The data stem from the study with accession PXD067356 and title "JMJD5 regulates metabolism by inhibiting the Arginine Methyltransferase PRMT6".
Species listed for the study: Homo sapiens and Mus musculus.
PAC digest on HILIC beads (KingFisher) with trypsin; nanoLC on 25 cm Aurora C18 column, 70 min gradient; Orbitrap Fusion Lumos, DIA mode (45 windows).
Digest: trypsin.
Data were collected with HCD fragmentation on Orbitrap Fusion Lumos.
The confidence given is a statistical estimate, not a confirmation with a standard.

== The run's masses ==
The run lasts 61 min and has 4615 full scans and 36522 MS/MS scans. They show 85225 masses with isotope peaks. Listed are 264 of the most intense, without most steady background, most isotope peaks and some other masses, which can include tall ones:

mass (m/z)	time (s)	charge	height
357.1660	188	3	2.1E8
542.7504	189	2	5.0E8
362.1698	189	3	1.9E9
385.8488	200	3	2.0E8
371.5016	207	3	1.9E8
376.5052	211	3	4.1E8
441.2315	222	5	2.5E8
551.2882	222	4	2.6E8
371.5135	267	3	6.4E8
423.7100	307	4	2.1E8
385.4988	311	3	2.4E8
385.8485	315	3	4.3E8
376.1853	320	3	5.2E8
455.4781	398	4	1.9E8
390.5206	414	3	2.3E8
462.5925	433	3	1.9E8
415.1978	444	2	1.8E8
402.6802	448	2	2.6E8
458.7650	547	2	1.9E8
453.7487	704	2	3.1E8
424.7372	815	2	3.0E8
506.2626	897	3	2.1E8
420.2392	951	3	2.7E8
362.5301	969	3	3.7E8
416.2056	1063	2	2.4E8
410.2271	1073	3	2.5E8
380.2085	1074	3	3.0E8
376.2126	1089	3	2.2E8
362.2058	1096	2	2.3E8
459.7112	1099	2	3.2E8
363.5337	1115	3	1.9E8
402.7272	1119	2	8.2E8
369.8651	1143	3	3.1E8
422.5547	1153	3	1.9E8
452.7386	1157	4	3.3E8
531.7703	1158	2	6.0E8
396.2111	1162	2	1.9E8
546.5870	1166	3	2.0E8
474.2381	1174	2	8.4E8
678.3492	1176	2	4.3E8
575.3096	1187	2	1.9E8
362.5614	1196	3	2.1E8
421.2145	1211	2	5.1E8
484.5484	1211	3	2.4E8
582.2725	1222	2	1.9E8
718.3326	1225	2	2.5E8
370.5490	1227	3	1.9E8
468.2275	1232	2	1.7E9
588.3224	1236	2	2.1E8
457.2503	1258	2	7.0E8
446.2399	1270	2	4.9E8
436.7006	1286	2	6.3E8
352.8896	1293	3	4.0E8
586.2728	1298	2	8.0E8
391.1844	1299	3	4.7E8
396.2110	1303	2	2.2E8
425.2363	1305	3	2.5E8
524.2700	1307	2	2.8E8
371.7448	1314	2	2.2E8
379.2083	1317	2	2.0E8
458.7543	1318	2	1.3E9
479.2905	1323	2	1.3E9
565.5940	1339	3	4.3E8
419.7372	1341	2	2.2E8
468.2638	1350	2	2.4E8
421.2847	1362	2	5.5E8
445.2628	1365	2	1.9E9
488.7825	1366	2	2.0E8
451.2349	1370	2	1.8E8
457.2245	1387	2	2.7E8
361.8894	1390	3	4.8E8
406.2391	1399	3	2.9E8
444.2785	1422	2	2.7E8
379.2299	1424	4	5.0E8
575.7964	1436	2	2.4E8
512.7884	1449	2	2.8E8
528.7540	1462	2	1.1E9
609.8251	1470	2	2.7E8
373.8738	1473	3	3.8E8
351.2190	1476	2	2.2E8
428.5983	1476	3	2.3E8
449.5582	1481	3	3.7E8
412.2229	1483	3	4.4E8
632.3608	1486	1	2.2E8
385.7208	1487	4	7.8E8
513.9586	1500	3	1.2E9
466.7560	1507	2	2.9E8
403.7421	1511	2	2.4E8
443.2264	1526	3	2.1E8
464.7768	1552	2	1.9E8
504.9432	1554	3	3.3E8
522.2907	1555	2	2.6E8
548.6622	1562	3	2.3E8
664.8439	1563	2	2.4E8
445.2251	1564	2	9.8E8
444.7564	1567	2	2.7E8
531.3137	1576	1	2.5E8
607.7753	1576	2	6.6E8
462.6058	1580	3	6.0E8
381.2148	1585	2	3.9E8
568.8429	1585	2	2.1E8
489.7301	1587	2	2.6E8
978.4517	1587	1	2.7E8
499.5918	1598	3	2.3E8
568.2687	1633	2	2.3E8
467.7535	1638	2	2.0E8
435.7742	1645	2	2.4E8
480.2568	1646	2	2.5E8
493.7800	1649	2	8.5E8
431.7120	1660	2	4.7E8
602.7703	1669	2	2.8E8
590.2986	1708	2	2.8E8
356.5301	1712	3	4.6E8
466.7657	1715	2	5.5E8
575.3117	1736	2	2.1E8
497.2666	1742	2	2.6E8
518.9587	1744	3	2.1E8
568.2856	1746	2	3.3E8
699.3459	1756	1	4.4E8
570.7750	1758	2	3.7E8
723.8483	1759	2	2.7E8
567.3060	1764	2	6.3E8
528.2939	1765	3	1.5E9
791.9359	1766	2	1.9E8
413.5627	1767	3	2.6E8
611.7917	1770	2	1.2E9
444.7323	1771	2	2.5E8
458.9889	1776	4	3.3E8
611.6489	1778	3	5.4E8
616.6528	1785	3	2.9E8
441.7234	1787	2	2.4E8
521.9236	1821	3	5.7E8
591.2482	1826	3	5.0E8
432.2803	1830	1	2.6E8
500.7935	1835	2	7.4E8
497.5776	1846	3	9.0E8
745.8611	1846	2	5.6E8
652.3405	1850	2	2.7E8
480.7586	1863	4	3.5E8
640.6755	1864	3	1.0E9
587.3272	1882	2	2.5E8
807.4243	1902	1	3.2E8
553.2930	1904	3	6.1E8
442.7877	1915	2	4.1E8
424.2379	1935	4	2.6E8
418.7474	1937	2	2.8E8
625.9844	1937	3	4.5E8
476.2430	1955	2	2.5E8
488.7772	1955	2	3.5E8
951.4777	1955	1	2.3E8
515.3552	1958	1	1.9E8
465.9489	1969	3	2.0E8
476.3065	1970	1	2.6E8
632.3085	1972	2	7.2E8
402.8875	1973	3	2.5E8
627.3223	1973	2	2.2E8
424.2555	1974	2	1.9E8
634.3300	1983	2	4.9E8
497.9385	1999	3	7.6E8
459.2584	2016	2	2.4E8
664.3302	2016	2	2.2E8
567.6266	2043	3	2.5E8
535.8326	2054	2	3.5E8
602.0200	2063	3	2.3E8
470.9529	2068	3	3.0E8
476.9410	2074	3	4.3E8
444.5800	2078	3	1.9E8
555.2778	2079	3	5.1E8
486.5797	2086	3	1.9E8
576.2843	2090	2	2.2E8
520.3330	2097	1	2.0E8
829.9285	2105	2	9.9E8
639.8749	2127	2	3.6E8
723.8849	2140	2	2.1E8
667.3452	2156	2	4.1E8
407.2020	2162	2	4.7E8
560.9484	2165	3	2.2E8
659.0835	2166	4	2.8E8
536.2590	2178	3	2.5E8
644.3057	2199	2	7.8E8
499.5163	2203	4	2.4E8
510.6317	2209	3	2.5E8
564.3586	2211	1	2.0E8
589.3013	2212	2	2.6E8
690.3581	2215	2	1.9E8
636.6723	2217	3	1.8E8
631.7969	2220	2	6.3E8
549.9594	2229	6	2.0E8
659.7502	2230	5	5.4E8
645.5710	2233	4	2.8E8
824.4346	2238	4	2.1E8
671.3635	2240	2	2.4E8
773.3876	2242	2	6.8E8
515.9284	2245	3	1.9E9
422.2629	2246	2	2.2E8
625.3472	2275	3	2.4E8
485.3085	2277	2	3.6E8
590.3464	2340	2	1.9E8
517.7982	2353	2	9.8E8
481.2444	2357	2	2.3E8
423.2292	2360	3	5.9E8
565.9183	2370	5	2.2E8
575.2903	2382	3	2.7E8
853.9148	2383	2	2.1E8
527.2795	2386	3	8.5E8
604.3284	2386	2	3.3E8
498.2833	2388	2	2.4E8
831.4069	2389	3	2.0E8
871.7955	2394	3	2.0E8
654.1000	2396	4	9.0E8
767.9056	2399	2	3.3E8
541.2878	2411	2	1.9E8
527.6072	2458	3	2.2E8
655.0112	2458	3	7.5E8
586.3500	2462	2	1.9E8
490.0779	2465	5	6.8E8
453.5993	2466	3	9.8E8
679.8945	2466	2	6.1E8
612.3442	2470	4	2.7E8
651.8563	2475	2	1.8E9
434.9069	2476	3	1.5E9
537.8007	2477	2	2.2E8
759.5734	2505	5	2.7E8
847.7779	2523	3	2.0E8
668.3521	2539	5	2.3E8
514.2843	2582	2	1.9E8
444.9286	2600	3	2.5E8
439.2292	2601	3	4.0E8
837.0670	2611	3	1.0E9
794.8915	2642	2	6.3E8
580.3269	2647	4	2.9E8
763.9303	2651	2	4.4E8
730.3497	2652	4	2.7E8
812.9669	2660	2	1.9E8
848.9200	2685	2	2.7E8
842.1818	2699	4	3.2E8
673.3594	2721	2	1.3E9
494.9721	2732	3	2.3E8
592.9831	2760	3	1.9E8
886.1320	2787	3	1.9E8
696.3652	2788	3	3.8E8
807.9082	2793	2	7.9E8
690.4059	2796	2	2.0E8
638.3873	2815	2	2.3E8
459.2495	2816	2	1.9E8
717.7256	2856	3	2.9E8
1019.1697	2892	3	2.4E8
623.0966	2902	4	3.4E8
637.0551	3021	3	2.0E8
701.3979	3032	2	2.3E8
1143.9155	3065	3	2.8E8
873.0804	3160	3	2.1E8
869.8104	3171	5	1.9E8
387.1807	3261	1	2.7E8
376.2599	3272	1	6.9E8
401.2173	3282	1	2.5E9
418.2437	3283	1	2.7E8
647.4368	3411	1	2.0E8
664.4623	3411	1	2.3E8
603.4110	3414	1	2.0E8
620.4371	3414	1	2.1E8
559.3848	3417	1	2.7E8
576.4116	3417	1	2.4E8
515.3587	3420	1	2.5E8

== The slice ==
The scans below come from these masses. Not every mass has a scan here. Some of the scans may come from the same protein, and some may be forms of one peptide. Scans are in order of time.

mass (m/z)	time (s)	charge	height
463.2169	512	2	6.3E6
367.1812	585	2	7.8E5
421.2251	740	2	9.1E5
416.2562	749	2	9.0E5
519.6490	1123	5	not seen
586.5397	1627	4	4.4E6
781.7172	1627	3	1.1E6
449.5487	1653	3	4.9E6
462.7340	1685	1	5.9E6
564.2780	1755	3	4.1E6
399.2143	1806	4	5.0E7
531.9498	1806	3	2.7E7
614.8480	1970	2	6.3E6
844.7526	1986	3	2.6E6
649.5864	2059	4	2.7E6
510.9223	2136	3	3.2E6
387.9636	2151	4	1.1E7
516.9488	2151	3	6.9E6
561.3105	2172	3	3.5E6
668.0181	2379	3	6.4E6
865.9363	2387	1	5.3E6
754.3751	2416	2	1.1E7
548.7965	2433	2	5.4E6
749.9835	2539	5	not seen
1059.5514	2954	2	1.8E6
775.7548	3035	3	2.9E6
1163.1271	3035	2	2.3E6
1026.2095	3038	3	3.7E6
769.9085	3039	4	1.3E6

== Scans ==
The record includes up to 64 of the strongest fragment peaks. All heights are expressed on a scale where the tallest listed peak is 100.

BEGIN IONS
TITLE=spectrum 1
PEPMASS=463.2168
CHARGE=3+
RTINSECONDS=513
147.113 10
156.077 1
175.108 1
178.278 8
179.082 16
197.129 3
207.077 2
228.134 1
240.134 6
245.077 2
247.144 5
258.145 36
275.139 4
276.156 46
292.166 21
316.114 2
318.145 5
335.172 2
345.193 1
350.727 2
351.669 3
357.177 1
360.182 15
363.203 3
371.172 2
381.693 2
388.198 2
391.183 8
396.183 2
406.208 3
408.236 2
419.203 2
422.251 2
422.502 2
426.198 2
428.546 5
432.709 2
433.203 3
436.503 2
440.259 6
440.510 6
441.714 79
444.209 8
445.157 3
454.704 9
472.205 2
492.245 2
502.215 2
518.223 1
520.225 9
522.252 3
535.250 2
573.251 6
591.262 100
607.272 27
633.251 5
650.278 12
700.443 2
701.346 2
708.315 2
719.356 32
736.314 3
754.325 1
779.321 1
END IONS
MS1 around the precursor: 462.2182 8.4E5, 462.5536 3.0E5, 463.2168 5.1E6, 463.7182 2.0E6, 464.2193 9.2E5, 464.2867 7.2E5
Ranked matches: no peptide assigned

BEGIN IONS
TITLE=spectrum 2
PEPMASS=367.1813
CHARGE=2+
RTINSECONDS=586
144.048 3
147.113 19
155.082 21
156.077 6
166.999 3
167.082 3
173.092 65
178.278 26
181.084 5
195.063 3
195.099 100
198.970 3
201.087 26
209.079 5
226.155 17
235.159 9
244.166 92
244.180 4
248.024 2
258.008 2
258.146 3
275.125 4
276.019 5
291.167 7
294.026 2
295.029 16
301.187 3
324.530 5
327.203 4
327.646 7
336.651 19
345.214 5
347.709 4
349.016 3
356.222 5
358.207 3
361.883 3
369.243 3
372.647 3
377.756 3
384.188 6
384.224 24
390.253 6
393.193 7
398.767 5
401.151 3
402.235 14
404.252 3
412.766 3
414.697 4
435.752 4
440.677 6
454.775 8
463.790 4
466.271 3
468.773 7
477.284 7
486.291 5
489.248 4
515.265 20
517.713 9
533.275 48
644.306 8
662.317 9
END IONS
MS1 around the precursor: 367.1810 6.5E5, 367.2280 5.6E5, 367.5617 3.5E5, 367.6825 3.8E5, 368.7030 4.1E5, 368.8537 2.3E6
Ranked matches: {"AEMGTPK": "very high"}
Fragment annotation: 147.113 y1, 173.092 a2, 201.087 b2, 226.155 y2-H2O, 244.166 y2, 327.203 y3-H2O, 345.214 y3, 384.224 y4-H2O, 402.235 y4, 515.265 y5-H2O, 533.275 y5, 644.306 y6-H2O, 662.317 y6

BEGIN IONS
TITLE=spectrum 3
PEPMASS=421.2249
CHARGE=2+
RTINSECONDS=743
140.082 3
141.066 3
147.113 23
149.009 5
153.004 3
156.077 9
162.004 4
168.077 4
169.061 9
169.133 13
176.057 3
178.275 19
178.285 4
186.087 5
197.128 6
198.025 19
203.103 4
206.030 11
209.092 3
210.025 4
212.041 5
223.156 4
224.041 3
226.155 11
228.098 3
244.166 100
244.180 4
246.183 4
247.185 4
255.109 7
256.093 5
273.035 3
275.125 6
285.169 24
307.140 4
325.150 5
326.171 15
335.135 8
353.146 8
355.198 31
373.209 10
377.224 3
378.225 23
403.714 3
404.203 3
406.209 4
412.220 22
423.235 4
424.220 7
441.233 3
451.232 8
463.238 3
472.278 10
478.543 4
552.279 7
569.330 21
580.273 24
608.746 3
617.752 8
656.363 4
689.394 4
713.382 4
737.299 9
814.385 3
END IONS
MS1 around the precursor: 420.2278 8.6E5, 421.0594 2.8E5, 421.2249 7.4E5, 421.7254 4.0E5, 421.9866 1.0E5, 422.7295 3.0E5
Ranked matches: {"QGSPVEPK": "very high"}
Fragment annotation: 147.113 y1, 168.077 b2-H2O, 169.061 b2-NH3, 169.133 int PV-CO, 186.087 b2, 197.128 int PV, 226.155 y2-H2O, 244.166 y2, 255.109 b3-H2O, 256.093 b3-NH3, 285.169 y5++, 326.171 int PVE, 353.146 b4-NH3, 355.198 y3-H2O, 373.209 y3, 412.220 precursor-H2O++, 451.232 b5-H2O, 472.278 y4, 569.330 y5, 580.273 b6-H2O, 656.363 y6, 713.382 y7

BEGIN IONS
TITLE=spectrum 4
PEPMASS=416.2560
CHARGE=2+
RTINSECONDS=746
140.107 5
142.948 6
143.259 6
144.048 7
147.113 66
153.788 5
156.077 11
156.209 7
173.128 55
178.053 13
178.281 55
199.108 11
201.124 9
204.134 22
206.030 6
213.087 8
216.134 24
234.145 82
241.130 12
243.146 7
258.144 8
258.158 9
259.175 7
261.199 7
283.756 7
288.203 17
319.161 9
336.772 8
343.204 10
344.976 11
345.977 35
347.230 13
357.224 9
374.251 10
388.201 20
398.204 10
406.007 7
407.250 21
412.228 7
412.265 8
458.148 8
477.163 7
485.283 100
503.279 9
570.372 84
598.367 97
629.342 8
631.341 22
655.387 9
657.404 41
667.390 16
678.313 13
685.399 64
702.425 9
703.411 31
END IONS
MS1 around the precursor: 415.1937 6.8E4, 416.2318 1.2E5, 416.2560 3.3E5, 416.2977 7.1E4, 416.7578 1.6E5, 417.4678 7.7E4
Ranked matches: {"TRVQLSK": "high"}
Fragment annotation: 147.113 y1, 173.128 int LS-CO, 201.124 int LS, 216.134 y2-H2O, 234.145 y2, 241.130 b2-NH3, 243.146 b4++, 258.158 b2, 343.204 b6++, 347.230 y3, 357.224 b3, 407.250 precursor-H2O++, 485.283 b4, 570.372 a5, 598.367 b5, 657.404 a6, 667.390 b6-H2O, 685.399 b6

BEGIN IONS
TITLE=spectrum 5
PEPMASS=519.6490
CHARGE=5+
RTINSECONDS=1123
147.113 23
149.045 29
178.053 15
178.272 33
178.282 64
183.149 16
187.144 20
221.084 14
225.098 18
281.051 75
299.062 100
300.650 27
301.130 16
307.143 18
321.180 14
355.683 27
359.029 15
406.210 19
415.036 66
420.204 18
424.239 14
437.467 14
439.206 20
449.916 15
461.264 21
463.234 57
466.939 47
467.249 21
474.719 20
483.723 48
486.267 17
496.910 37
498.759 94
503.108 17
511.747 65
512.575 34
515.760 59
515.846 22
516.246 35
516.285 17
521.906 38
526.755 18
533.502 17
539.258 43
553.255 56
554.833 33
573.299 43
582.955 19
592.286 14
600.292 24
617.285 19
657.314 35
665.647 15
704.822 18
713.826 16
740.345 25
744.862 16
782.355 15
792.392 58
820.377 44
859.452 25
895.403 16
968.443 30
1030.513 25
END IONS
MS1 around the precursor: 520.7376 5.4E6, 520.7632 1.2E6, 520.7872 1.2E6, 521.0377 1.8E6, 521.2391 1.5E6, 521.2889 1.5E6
Ranked matches: {"RESLSHEEHPHSHPLYGHGVC(+57.02)K via the M+1 peak": "very high"}
Fragment annotation: 147.113 y1, 300.650 y5++, 307.143 y2, 355.683 b6++, 406.210 y3, 420.204 b7++, 463.234 y4, 486.267 b4, 496.910 y13+++, 515.760 y9++, 515.846 precursor-H2O^5, 521.906 b13+++, 553.255 b9++, 573.299 b5, 600.292 y5, 657.314 y6, 704.822 b12-H2O++, 713.826 b12++, 744.862 y13++, 782.355 b13++, 820.377 y7, 968.443 b8, 1030.513 y9

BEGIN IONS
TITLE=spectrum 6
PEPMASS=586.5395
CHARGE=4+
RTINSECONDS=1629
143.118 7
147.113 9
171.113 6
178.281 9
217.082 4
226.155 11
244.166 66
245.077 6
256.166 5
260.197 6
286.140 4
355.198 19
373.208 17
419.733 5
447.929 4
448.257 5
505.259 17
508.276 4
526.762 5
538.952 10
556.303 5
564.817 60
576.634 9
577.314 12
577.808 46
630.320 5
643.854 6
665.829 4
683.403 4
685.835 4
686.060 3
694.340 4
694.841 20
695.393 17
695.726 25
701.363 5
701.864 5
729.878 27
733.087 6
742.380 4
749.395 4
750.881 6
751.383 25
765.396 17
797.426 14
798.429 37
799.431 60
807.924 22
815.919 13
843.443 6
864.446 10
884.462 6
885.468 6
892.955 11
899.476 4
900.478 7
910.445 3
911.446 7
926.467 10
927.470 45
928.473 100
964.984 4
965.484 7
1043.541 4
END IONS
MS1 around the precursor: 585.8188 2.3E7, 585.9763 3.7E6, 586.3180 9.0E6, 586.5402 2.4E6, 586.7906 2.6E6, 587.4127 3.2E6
Ranked matches: {"VADEGSGPTAGDMAGLERPRAASK": "high"}
Fragment annotation: 143.118 a2, 147.113 y1, 171.113 b2, 286.140 b3, 576.634 y17+++, 643.854 y12++, 701.363 y13++, 701.864 y13++ isotope, 729.878 y14++, 765.396 y15++, 815.919 y16++, 864.446 y17++, 892.955 y18++, 927.470 y19-H2O++, 964.984 y20++, 965.484 y20++ isotope

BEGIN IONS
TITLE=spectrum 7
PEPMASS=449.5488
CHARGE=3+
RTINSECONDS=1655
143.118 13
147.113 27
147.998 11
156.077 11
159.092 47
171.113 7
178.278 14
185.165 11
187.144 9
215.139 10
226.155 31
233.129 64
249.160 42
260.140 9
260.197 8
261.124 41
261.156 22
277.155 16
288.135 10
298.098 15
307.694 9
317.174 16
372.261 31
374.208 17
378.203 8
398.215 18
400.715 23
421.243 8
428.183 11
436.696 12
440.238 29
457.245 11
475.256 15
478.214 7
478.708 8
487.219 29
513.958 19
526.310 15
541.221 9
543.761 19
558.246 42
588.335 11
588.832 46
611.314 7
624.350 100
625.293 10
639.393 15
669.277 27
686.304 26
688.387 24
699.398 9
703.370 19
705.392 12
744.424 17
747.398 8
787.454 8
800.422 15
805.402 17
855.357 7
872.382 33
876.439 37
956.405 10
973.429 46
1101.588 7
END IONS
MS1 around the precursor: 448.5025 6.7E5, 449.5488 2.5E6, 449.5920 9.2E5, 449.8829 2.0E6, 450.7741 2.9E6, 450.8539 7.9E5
Ranked matches: {"PYLTWQC(+57.02)HNK": "very high"}
Fragment annotation: 147.113 y1, 159.092 immonium W, 187.144 int LT-CO, 215.139 int LT, 233.129 a2, 249.160 int YL-CO, 260.140 int TW-CO, 261.124 b2, 261.156 y2, 277.155 int YL, 288.135 int TW, 298.098 int C(+57.02)H, 374.208 b3, 378.203 int YLT, 398.215 y3, 428.183 y6-NH3++, 436.696 y6++, 457.245 b4-H2O, 475.256 b4, 478.214 y7-H2O++, 478.708 y7-NH3++, 487.219 y7++, 541.221 y4-NH3, 543.761 y8++, 558.246 y4, 625.293 y9++, 669.277 y5-NH3, 686.304 y5, 855.357 y6-NH3, 872.382 y6, 956.405 y7-NH3, 973.429 y7

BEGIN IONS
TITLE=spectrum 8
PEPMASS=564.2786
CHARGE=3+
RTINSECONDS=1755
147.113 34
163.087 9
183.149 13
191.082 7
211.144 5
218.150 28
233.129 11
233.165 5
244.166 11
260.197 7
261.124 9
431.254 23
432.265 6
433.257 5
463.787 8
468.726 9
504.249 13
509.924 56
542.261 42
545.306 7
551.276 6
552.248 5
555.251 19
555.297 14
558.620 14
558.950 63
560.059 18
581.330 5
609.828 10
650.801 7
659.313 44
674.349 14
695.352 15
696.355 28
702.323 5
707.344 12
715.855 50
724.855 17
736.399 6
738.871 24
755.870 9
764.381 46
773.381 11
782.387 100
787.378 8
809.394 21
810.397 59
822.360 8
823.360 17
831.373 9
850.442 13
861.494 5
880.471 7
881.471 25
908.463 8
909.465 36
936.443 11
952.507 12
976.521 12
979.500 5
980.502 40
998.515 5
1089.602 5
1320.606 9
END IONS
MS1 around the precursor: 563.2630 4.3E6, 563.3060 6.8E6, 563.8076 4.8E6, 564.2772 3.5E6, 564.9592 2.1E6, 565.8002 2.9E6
Ranked matches: {"YPLSENHNNNTFLK": "very high"}
Fragment annotation: 147.113 y1, 233.129 a2, 260.197 y2, 261.124 b2, 509.924 y13+++, 551.276 y9++, 650.801 y11-NH3++, 659.313 y11++, 707.344 y12-NH3++, 715.855 y12++, 736.399 y6, 755.870 y13-NH3++, 764.381 y13++, 850.442 y7
Likely also present: RYIFDNVAK, 2+, precursor 563.31. Ions: 218.150 y2, 433.257 b3, 695.352 b5, 809.394 b6, 908.463 b7, 979.500 b8

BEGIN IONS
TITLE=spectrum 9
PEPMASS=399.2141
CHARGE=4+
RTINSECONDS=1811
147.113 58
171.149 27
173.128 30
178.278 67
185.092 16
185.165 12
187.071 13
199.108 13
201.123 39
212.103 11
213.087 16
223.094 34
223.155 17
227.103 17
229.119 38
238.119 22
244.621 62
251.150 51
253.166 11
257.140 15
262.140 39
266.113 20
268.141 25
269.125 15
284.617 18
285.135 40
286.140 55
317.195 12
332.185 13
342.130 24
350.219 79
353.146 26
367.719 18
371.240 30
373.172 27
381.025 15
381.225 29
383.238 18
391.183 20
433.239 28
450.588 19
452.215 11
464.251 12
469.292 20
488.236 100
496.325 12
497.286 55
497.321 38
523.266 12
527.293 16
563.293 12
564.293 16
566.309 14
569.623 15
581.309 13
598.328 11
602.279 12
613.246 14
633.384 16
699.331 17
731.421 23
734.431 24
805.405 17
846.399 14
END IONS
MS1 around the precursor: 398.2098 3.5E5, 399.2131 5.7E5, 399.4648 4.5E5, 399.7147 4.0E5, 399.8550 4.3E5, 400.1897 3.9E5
Ranked matches: {"ERLQAMMTHLHVK": "very high"}
Fragment annotation: 147.113 y1, 268.141 b2-H2O, 269.125 b2-NH3, 317.195 y5++, 367.719 y6++, 371.240 a3, 381.225 b3-H2O, 383.238 y3, 433.239 y7++, 496.325 y4, 527.293 b4, 581.309 b5-NH3, 598.328 b5, 633.384 y5, 734.431 y6

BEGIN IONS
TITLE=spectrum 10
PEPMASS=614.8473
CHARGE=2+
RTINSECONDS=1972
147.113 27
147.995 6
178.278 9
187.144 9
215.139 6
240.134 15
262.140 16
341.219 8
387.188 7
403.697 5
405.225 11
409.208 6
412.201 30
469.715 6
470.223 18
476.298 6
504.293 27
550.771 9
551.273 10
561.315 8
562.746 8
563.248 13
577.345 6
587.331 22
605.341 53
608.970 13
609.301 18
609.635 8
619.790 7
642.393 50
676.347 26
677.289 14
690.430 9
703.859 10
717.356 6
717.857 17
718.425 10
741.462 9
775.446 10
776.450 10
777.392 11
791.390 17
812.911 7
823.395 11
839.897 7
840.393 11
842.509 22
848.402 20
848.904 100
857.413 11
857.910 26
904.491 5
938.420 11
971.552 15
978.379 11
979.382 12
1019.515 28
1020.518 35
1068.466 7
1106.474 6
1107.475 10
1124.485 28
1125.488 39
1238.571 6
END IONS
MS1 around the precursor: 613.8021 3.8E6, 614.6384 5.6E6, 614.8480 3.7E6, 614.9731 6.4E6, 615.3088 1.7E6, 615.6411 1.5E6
Ranked matches: {"(+43.01)-TLETVPLERK": "high"}
Fragment annotation: 147.113 y1, 240.134 b2-H2O, 387.188 b3, 470.223 b4-H2O, 642.393 y5, 741.462 y6, 842.509 y7, 971.552 y8

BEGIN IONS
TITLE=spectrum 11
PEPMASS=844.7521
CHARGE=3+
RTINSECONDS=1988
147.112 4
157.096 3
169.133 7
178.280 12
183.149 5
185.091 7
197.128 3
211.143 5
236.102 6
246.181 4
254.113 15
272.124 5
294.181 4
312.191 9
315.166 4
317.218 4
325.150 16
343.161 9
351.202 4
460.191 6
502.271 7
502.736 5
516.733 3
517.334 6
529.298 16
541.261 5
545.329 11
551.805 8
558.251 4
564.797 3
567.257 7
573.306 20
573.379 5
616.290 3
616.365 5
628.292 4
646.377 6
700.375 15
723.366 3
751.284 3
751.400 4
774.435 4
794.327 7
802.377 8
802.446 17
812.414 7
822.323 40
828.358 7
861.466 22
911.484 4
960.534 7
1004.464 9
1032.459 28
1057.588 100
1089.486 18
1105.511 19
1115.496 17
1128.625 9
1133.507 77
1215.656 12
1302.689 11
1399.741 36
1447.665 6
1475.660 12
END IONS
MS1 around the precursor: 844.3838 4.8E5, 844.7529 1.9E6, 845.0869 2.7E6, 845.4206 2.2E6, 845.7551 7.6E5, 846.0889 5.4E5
Ranked matches: {"MSC(+57.02)RESAPLTPSSAPVSQESLAVK": "very high"}
Fragment annotation: 147.112 y1, 157.096 int PS-CO, 169.133 int PV-CO, 183.149 int PL-CO, 185.091 int PS, 197.128 int PV, 211.143 int PL, 246.181 y2, 254.113 int PSS-H2O, 272.124 int PSS, 294.181 int PLT-H2O, 312.191 int PLT, 315.166 int VSQ, 317.218 y3, 343.161 int PSSA, 460.191 b8++, 516.733 b9++, 517.334 y5, 529.298 y10++, 541.261 int PVSQE, 558.251 b10-H2O++, 567.257 b10++, 628.292 int PVSQES, 646.377 y6, 700.375 y14++, 751.284 b6, 774.435 y7, 794.327 a7, 822.323 b7, 861.466 y8, 960.534 y9, 1004.464 a9, 1032.459 b9, 1057.588 y10, 1105.511 a10, 1115.496 b10-H2O, 1128.625 y11, 1133.507 b10, 1215.656 y12, 1302.689 y13, 1399.741 y14, 1447.665 a14, 1475.660 b14

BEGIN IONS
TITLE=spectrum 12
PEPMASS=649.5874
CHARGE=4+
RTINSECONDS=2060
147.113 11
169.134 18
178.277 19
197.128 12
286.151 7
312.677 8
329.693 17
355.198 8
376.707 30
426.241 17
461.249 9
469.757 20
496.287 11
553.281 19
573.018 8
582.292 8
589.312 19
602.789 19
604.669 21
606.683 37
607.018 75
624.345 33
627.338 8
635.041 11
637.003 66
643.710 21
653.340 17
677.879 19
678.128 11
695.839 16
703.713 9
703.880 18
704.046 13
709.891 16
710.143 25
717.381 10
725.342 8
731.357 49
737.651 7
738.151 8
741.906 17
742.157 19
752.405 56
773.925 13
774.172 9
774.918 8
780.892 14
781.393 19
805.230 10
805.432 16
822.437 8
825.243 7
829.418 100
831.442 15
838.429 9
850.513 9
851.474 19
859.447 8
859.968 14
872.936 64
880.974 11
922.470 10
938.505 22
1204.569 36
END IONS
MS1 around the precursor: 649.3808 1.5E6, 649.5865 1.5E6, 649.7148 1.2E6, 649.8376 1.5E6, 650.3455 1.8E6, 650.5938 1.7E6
Ranked matches: {"ERPLQQVSPVASVPWRSHSFC(+57.02)K": "very high"}
Fragment annotation: 147.113 y1, 169.134 int PV-CO, 197.128 int PV, 286.151 b2, 312.677 b5++, 355.198 int SPVA, 376.707 b6++, 426.241 b7++, 461.249 b8-NH3++, 469.757 b8++, 496.287 b4, 553.281 y14+++, 582.292 y15+++, 602.789 y9++, 624.345 b5, 695.839 y11++, 731.357 y12++, 752.405 b6, 780.892 y13++, 781.393 y13++ isotope, 829.418 y14++, 851.474 b7, 872.936 y15++, 922.470 y16++, 938.505 b8, 1204.569 y9

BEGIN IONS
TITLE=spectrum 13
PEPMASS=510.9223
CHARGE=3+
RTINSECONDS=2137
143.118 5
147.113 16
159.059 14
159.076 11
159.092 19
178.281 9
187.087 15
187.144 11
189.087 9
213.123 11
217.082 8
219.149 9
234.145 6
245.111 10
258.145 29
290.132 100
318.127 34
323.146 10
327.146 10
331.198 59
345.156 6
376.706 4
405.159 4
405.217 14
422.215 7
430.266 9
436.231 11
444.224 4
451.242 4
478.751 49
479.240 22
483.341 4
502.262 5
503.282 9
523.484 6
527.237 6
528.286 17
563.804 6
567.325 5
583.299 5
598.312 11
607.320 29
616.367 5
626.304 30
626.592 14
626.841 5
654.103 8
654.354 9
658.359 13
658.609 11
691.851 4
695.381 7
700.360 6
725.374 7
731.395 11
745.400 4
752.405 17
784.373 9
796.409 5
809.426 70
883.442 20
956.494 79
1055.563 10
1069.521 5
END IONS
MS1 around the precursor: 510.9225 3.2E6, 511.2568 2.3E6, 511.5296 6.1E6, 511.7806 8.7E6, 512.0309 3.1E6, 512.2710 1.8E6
Ranked matches: {"MWSAVFGGGAHVPSK": "very high"}
Fragment annotation: 147.113 y1, 159.076 int SA, 159.092 immonium W, 234.145 y2, 258.145 int SAV, 290.132 a2, 318.127 b2, 323.146 int GGAH, 327.146 int WSA-H2O, 331.198 y3, 345.156 int WSA, 376.706 y8++, 405.159 b3, 405.217 y9++, 430.266 y4, 444.224 int WSAV, 478.751 y10++, 528.286 y11++, 563.804 y12++, 567.325 y5, 598.312 y13-H2O++, 607.320 y13++, 691.851 y14-NH3++, 695.381 y7, 700.360 y14++, 752.405 y8, 809.426 y9, 956.494 y10, 1055.563 y11

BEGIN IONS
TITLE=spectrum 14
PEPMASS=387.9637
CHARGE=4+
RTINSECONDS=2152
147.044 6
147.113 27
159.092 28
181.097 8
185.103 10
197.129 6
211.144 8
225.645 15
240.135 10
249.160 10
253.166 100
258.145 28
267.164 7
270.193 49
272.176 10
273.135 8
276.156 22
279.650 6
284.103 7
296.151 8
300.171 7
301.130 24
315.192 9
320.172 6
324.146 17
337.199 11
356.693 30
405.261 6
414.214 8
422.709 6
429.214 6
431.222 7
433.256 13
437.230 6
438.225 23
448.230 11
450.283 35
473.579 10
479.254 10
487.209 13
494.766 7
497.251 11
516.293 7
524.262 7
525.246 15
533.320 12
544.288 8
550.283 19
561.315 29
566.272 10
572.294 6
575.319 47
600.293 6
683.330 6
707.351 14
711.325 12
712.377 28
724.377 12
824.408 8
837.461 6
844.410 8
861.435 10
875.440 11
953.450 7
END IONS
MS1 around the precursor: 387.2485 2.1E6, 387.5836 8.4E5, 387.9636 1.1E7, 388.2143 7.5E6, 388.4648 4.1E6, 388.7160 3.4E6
Ranked matches: {"LRYQLYHWLEK": "very high"}
Fragment annotation: 147.113 y1, 159.092 immonium W, 253.166 b2-NH3, 258.145 y2-H2O, 270.193 b2, 272.176 int WL-CO, 273.135 int YH-CO, 276.156 y2, 279.650 y4-NH3++, 296.151 int HW-CO, 300.171 int WL, 301.130 int YH, 320.172 int RY, 324.146 int HW, 356.693 y5++, 405.261 a3, 414.214 int LYH, 429.214 y6-H2O++, 433.256 b3, 437.230 int HWL, 438.225 y6++, 448.230 int RYQ, 479.254 y10+++, 487.209 int YHW, 494.766 y7++, 533.320 a4, 544.288 b4-NH3, 550.283 y8-NH3++, 561.315 b4, 566.272 int HWLE, 572.294 b8-NH3++, 575.319 y4, 600.293 int LYHW, 712.377 y5, 837.461 b6, 875.440 y6

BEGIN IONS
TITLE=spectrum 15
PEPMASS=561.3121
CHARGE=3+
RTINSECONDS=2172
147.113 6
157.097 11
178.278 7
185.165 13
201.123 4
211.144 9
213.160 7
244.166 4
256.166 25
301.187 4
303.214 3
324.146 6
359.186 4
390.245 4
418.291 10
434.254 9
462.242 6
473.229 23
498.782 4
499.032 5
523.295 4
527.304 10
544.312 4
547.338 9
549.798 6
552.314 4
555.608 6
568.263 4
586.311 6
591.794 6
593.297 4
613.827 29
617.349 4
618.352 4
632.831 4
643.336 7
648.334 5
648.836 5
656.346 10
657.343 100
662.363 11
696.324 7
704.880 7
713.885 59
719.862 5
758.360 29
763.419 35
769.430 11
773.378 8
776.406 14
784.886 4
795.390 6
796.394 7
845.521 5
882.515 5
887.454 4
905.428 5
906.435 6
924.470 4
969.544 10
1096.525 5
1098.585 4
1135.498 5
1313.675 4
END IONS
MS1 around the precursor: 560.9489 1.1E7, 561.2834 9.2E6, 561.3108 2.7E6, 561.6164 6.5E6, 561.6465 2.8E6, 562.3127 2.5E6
Ranked matches: {"GVVLSGAESLLEHSRK": "very high"}
Fragment annotation: 147.113 y1, 157.097 b2, 185.165 int VL-CO, 201.123 int LS, 213.160 int VL, 256.166 b3, 303.214 y2, 390.245 y3, 527.304 y4, 549.798 y9++, 613.827 y11++, 648.334 y12-H2O++, 648.836 y12-NH3++, 656.346 y5, 657.343 y12++, 704.880 y13-H2O++, 713.885 y13++, 763.419 y14++, 769.430 y6, 882.515 y7, 969.544 y8, 1098.585 y9, 1313.675 y12
Likely also present: RAMNLGDFNDIMRK, 3+, precursor 560.95. Ions: 359.186 b3, 434.254 y3, 473.229 b4, 547.338 y4, 586.311 b5, 643.336 b6, 662.363 y5, 758.360 b7, 776.406 y6, 905.428 b8

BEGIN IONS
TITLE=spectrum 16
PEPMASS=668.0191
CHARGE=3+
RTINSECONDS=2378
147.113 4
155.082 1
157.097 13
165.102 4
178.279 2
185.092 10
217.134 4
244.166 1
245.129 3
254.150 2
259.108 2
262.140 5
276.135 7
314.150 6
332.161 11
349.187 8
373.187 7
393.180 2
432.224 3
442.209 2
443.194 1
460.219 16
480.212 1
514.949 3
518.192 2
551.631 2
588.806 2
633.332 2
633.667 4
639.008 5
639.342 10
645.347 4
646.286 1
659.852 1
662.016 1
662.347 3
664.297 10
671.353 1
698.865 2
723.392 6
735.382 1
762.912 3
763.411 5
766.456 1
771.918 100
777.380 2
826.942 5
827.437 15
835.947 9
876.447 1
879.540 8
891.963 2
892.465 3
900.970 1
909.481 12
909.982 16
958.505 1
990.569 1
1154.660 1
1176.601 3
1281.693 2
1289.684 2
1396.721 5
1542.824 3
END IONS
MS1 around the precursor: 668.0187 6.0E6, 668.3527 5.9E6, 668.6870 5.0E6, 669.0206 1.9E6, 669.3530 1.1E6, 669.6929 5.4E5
Ranked matches: {"SPFQPGVLGSRVLPSSMDK": "very high"}
Fragment annotation: 147.113 y1, 155.082 int PG, 157.097 a2, 185.092 b2, 217.134 int PF-CO, 245.129 int PF, 254.150 int PGV, 262.140 y2, 276.135 int FQ, 314.150 b3-H2O, 332.161 b3, 373.187 int PFQ, 393.180 y3, 432.224 a4, 442.209 b4-H2O, 443.194 b4-NH3, 460.219 b4, 480.212 y4, 518.192 int PSSMD, 588.806 y11++, 639.008 y18+++, 639.342 y18+++ isotope, 645.347 y12++, 646.286 y6-H2O, 662.016 precursor-H2O+++, 662.347 precursor-NH3+++, 664.297 y6, 723.392 y14++, 762.912 y15-H2O++, 763.411 y15-NH3++, 771.918 y15++, 777.380 y7, 826.942 y16-H2O++, 827.437 y16-NH3++, 835.947 y16++, 876.447 y8, 900.970 y17-NH3++, 909.481 y17++, 909.982 y17++ isotope, 1176.601 y11, 1289.684 y12, 1542.824 y15

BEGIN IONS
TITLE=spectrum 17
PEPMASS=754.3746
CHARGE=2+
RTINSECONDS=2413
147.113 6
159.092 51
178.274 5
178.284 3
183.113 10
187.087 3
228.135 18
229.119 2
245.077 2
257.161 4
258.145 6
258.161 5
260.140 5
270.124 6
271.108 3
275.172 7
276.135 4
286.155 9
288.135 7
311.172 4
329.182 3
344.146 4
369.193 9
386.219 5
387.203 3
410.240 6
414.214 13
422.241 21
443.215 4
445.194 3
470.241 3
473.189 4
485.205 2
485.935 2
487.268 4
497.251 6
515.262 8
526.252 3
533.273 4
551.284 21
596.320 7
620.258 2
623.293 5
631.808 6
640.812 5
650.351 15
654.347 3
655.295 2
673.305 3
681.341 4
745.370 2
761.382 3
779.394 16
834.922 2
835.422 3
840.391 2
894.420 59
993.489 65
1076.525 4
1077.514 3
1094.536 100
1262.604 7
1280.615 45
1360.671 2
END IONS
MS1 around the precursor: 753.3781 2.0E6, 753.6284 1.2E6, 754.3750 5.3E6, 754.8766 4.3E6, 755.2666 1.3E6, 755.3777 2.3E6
Ranked matches: {"GAVWTVDEVEFQK": "very high"}
Fragment annotation: 147.113 y1, 159.092 immonium W, 228.135 b3, 229.119 int EV, 245.077 int DE, 257.161 y2-H2O, 258.145 y2-NH3, 258.161 int VW-CO, 260.140 int WT-CO, 270.124 int WT-H2O, 275.172 y2, 276.135 int FQ, 286.155 int VW, 288.135 int WT, 344.146 int VDE, 369.193 int VWT-H2O, 386.219 a4, 387.203 int VWT, 414.214 b4, 422.241 y3, 443.215 int VDEV, 445.194 int TVDE, 473.189 int DEVE, 487.268 a5, 497.251 y8++, 515.262 b5, 533.273 y4-H2O, 551.284 y4, 596.320 b6-H2O, 631.808 y10-H2O++, 640.812 y10++, 650.351 y5, 681.341 y11-H2O++, 745.370 precursor-H2O++, 761.382 y6-H2O, 779.394 y6, 840.391 b8-H2O, 894.420 y7, 993.489 y8, 1076.525 y9-H2O, 1077.514 y9-NH3, 1094.536 y9, 1262.604 y10-H2O, 1280.615 y10

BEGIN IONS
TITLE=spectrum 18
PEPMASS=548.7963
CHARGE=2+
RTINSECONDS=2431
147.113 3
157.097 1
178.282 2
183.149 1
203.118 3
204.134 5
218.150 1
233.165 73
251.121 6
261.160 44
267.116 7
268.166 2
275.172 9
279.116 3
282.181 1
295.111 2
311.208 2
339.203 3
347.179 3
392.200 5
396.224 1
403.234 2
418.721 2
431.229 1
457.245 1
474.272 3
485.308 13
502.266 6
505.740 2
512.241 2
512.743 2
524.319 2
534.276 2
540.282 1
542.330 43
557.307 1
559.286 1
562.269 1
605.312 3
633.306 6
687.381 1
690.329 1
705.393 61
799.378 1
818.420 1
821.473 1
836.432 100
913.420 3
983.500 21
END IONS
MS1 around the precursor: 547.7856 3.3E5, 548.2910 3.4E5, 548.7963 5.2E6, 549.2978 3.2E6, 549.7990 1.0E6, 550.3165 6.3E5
Ranked matches: {"LFMYGPLAGK": "very high"}
Fragment annotation: 147.113 y1, 204.134 y2, 233.165 a2, 251.121 int FM-CO, 261.160 b2, 267.116 int MY-CO, 268.166 int GPL, 275.172 y3, 279.116 int FM, 282.181 int PLA, 295.111 int MY, 339.203 int GPLA, 392.200 b3, 418.721 y8++, 431.229 int YGPL, 485.308 y5, 540.282 precursor-NH3++, 542.330 y6, 705.393 y7, 836.432 y8, 983.500 y9

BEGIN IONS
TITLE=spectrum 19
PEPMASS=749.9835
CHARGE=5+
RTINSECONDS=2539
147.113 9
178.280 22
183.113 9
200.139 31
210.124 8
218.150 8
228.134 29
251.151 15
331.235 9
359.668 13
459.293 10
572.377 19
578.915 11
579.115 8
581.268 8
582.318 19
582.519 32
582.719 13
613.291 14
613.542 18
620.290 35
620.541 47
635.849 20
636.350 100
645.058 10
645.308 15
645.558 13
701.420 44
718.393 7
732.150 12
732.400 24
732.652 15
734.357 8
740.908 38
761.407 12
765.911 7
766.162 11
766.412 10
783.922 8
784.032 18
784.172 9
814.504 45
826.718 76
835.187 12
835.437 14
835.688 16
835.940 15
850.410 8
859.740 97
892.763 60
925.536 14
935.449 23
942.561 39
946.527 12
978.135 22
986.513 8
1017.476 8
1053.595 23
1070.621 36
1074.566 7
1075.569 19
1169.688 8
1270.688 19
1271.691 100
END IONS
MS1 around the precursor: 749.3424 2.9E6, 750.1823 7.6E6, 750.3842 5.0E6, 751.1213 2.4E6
Ranked matches: {"HLNSEHALDDRSTAQC(+57.02)RVQMQVVQQLELQLAK": "very high"}
Fragment annotation: 147.113 y1, 200.139 y2-H2O, 218.150 y2, 228.134 int LN, 251.151 b2, 331.235 y3, 359.668 b6++, 459.293 y4, 572.377 y5, 581.268 b5, 701.420 y6, 784.032 b20+++, 814.504 y7, 826.718 b21+++, 859.740 b22+++, 892.763 b23+++, 925.536 y8-NH3, 935.449 b24+++, 942.561 y8, 978.135 b25+++, 986.513 y25+++, 1017.476 b9, 1053.595 y9-NH3, 1070.621 y9, 1169.688 y10

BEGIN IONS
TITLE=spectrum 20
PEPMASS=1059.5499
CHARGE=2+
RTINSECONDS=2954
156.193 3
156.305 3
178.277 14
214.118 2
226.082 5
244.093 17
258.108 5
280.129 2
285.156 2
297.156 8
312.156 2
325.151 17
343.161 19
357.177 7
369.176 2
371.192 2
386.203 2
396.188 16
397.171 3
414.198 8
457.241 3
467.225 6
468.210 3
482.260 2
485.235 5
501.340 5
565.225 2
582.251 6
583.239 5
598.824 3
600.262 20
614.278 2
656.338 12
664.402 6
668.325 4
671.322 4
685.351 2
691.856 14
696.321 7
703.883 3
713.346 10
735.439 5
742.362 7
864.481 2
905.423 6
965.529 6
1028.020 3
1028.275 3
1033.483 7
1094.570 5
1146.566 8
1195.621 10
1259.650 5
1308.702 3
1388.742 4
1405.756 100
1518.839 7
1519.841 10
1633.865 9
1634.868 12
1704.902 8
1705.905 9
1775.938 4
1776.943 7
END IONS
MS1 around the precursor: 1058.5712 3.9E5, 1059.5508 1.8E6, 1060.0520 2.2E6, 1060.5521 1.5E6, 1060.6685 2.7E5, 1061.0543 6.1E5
Ranked matches: {"ENVAADIPITETEAYQLLK": "very high"}
Fragment annotation: 214.118 int NV, 226.082 b2-H2O, 244.093 b2, 258.108 int AAD, 285.156 int NVA, 325.151 b3-H2O, 343.161 b3, 357.177 int VAAD, 371.192 int AADI, 386.203 a4, 396.188 b4-H2O, 397.171 b4-NH3, 414.198 b4, 457.241 a5, 467.225 b5-H2O, 468.210 b5-NH3, 485.235 b5, 501.340 y4, 582.251 b6-H2O, 583.239 b6-NH3, 600.262 b6, 664.402 y5, 671.322 int PITETE, 685.351 a7, 696.321 b7-NH3, 713.346 b7, 735.439 y6, 864.481 y7, 965.529 y8, 1094.570 y9, 1195.621 y10, 1308.702 y11, 1388.742 y12-NH3, 1405.756 y12, 1518.839 y13, 1519.841 y13 isotope, 1633.865 y14, 1634.868 y14 isotope, 1704.902 y15, 1705.905 y15 isotope, 1775.938 y16, 1776.943 y16 isotope

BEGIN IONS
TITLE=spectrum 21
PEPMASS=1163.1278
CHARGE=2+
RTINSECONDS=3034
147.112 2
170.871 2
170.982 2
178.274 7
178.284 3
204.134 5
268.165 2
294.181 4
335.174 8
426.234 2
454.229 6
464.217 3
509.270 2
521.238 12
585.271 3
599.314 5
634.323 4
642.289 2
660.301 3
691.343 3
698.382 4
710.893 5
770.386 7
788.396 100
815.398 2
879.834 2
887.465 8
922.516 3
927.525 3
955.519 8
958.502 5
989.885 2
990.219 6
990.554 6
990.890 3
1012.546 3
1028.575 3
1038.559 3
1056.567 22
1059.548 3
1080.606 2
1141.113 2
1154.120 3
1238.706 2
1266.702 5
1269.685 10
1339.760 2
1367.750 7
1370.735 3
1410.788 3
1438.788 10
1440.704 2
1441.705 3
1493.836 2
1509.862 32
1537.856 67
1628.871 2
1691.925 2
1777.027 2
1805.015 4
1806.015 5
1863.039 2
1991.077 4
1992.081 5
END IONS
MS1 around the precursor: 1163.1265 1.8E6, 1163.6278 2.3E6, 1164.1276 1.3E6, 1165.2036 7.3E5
Ranked matches: {"(+42.01)-ATRVEVGSITPLTAVPGLGEMGK": "very high"}
Fragment annotation: 147.112 y1, 204.134 y2, 268.165 int AVP, 335.174 y3, 454.229 int PGLGE, 464.217 y4, 521.238 y5, 585.271 int PGLGEM, 599.314 b5, 634.323 y6, 691.343 y7, 698.382 b6, 710.893 b14-H2O++, 770.386 y8-H2O, 788.396 y8, 887.465 y9, 922.516 b19-H2O++, 927.525 a9, 955.519 b9, 958.502 y10, 1028.575 a10, 1038.559 b10-H2O, 1056.567 b10, 1059.548 y11, 1154.120 precursor-H2O++, 1238.706 a12, 1266.702 b12, 1269.685 y13, 1339.760 a13, 1367.750 b13, 1370.735 y14, 1410.788 a14, 1438.788 b14, 1509.862 a15, 1537.856 b15, 1691.925 b17, 1777.027 a18, 1805.015 b18, 1806.015 b18 isotope, 1991.077 b20, 1992.081 b20 isotope

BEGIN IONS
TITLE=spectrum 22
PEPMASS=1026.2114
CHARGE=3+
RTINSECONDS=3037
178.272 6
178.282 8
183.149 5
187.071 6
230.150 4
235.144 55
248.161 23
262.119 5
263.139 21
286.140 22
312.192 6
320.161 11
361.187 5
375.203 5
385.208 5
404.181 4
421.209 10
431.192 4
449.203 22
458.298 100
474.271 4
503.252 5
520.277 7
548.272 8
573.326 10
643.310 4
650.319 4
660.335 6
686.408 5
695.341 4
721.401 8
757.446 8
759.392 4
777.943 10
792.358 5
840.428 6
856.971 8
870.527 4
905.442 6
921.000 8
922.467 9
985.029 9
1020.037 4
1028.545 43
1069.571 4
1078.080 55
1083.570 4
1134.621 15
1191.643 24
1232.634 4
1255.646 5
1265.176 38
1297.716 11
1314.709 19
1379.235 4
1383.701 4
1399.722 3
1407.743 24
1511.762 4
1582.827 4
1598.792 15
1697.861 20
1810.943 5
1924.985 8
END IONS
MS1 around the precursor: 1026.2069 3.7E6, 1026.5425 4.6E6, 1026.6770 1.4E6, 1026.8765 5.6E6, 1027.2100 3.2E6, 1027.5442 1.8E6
Ranked matches: {"YVGEVFNIVSQQSTARPGC(+57.02)IIALDPITK": "very high"}
Fragment annotation: 187.071 int GE, 230.150 y2-H2O, 235.144 a2, 248.161 y2, 262.119 int FN, 263.139 b2, 286.140 int VGE, 312.192 int PIT, 320.161 b3, 361.187 int VFN, 375.203 int FNI, 385.208 int VGEV, 421.209 a4, 431.192 b4-H2O, 449.203 b4, 458.298 y4, 474.271 int VFNI, 520.277 a5, 548.272 b5, 573.326 y5, 686.408 y6, 695.341 b6, 757.446 y7, 792.358 b7-NH3, 856.971 y16++, 870.527 y8, 905.442 b8-NH3, 921.000 y17++, 922.467 b8, 985.029 y18++, 1020.037 y19-NH3++, 1028.545 y19++, 1069.571 y20-NH3++, 1078.080 y20++, 1134.621 y21++, 1191.643 y22++, 1265.176 y23++, 1297.716 y12, 1314.709 y24++, 1379.235 y25++, 1407.743 y26++

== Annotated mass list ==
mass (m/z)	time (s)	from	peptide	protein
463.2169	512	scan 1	unlabelled	-
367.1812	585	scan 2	AEMGTPK	EXOSC7
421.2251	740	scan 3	QGSPVEPK	KIAA1671
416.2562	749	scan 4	TRVQLSK	KIAA1671
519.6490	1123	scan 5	RESLSHEEHPHSHPLYGHGVC(+57.02)K via the M+1 peak	FOXP1
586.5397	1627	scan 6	VADEGSGPTAGDMAGLERPRAASK	KIAA1671
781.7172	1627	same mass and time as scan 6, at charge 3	VADEGSGPTAGDMAGLERPRAASK	KIAA1671
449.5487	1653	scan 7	PYLTWQC(+57.02)HNK	DMXL1
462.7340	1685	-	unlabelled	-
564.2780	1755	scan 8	YPLSENHNNNTFLK	KIAA1671
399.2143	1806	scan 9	ERLQAMMTHLHVK	FOXP1
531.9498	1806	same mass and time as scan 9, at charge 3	ERLQAMMTHLHVK	FOXP1
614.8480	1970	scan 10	(+43.01)-TLETVPLERK	HNRNPA2B1
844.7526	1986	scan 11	MSC(+57.02)RESAPLTPSSAPVSQESLAVK	DMXL1
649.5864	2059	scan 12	ERPLQQVSPVASVPWRSHSFC(+57.02)K	KIAA1671
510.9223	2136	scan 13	MWSAVFGGGAHVPSK	DMXL1
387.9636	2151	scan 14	LRYQLYHWLEK	DMXL1
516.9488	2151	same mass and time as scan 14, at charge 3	LRYQLYHWLEK	DMXL1
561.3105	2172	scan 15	GVVLSGAESLLEHSRK	KIAA1671
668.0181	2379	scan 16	SPFQPGVLGSRVLPSSMDK	KIAA1671
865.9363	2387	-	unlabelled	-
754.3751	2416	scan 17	GAVWTVDEVEFQK	FOXP1
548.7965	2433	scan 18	LFMYGPLAGK	DMXL1
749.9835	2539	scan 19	HLNSEHALDDRSTAQC(+57.02)RVQMQVVQQLELQLAK	FOXP1
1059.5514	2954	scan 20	ENVAADIPITETEAYQLLK	KIZ
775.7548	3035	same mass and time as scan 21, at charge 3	(+42.01)-ATRVEVGSITPLTAVPGLGEMGK	KIAA1671
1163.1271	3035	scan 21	(+42.01)-ATRVEVGSITPLTAVPGLGEMGK	KIAA1671
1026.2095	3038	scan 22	YVGEVFNIVSQQSTARPGC(+57.02)IIALDPITK	DMXL1
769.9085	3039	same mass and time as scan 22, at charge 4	YVGEVFNIVSQQSTARPGC(+57.02)IIALDPITK	DMXL1

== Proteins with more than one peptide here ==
- Scans 3, 4, 6, 8, 12, 15, 16 and 21: 8 peptides of Uncharacterized protein KIAA1671 (KIAA1671, Q9BY89). These scans cover residues 2-24, 301-324, 705-718, 1017-1024, 1042-1057, 1481-1502, 1645-1651 and 1760-1778 of its 1806 residues.
- Scans 5, 9, 17 and 19: 4 peptides of Forkhead box protein P1 (FOXP1, Q9H334). These scans cover residues 288-309, 326-357, 360-372 and 531-543 of its 677 residues.
- Scans 7, 11, 13, 14, 18 and 22: 6 peptides of DmX-like protein 1 (DMXL1, Q9Y485). These scans cover residues 794-821, 1162-1171, 2055-2065, 2355-2369, 2398-2421 and 2830-2839 of its 3027 residues.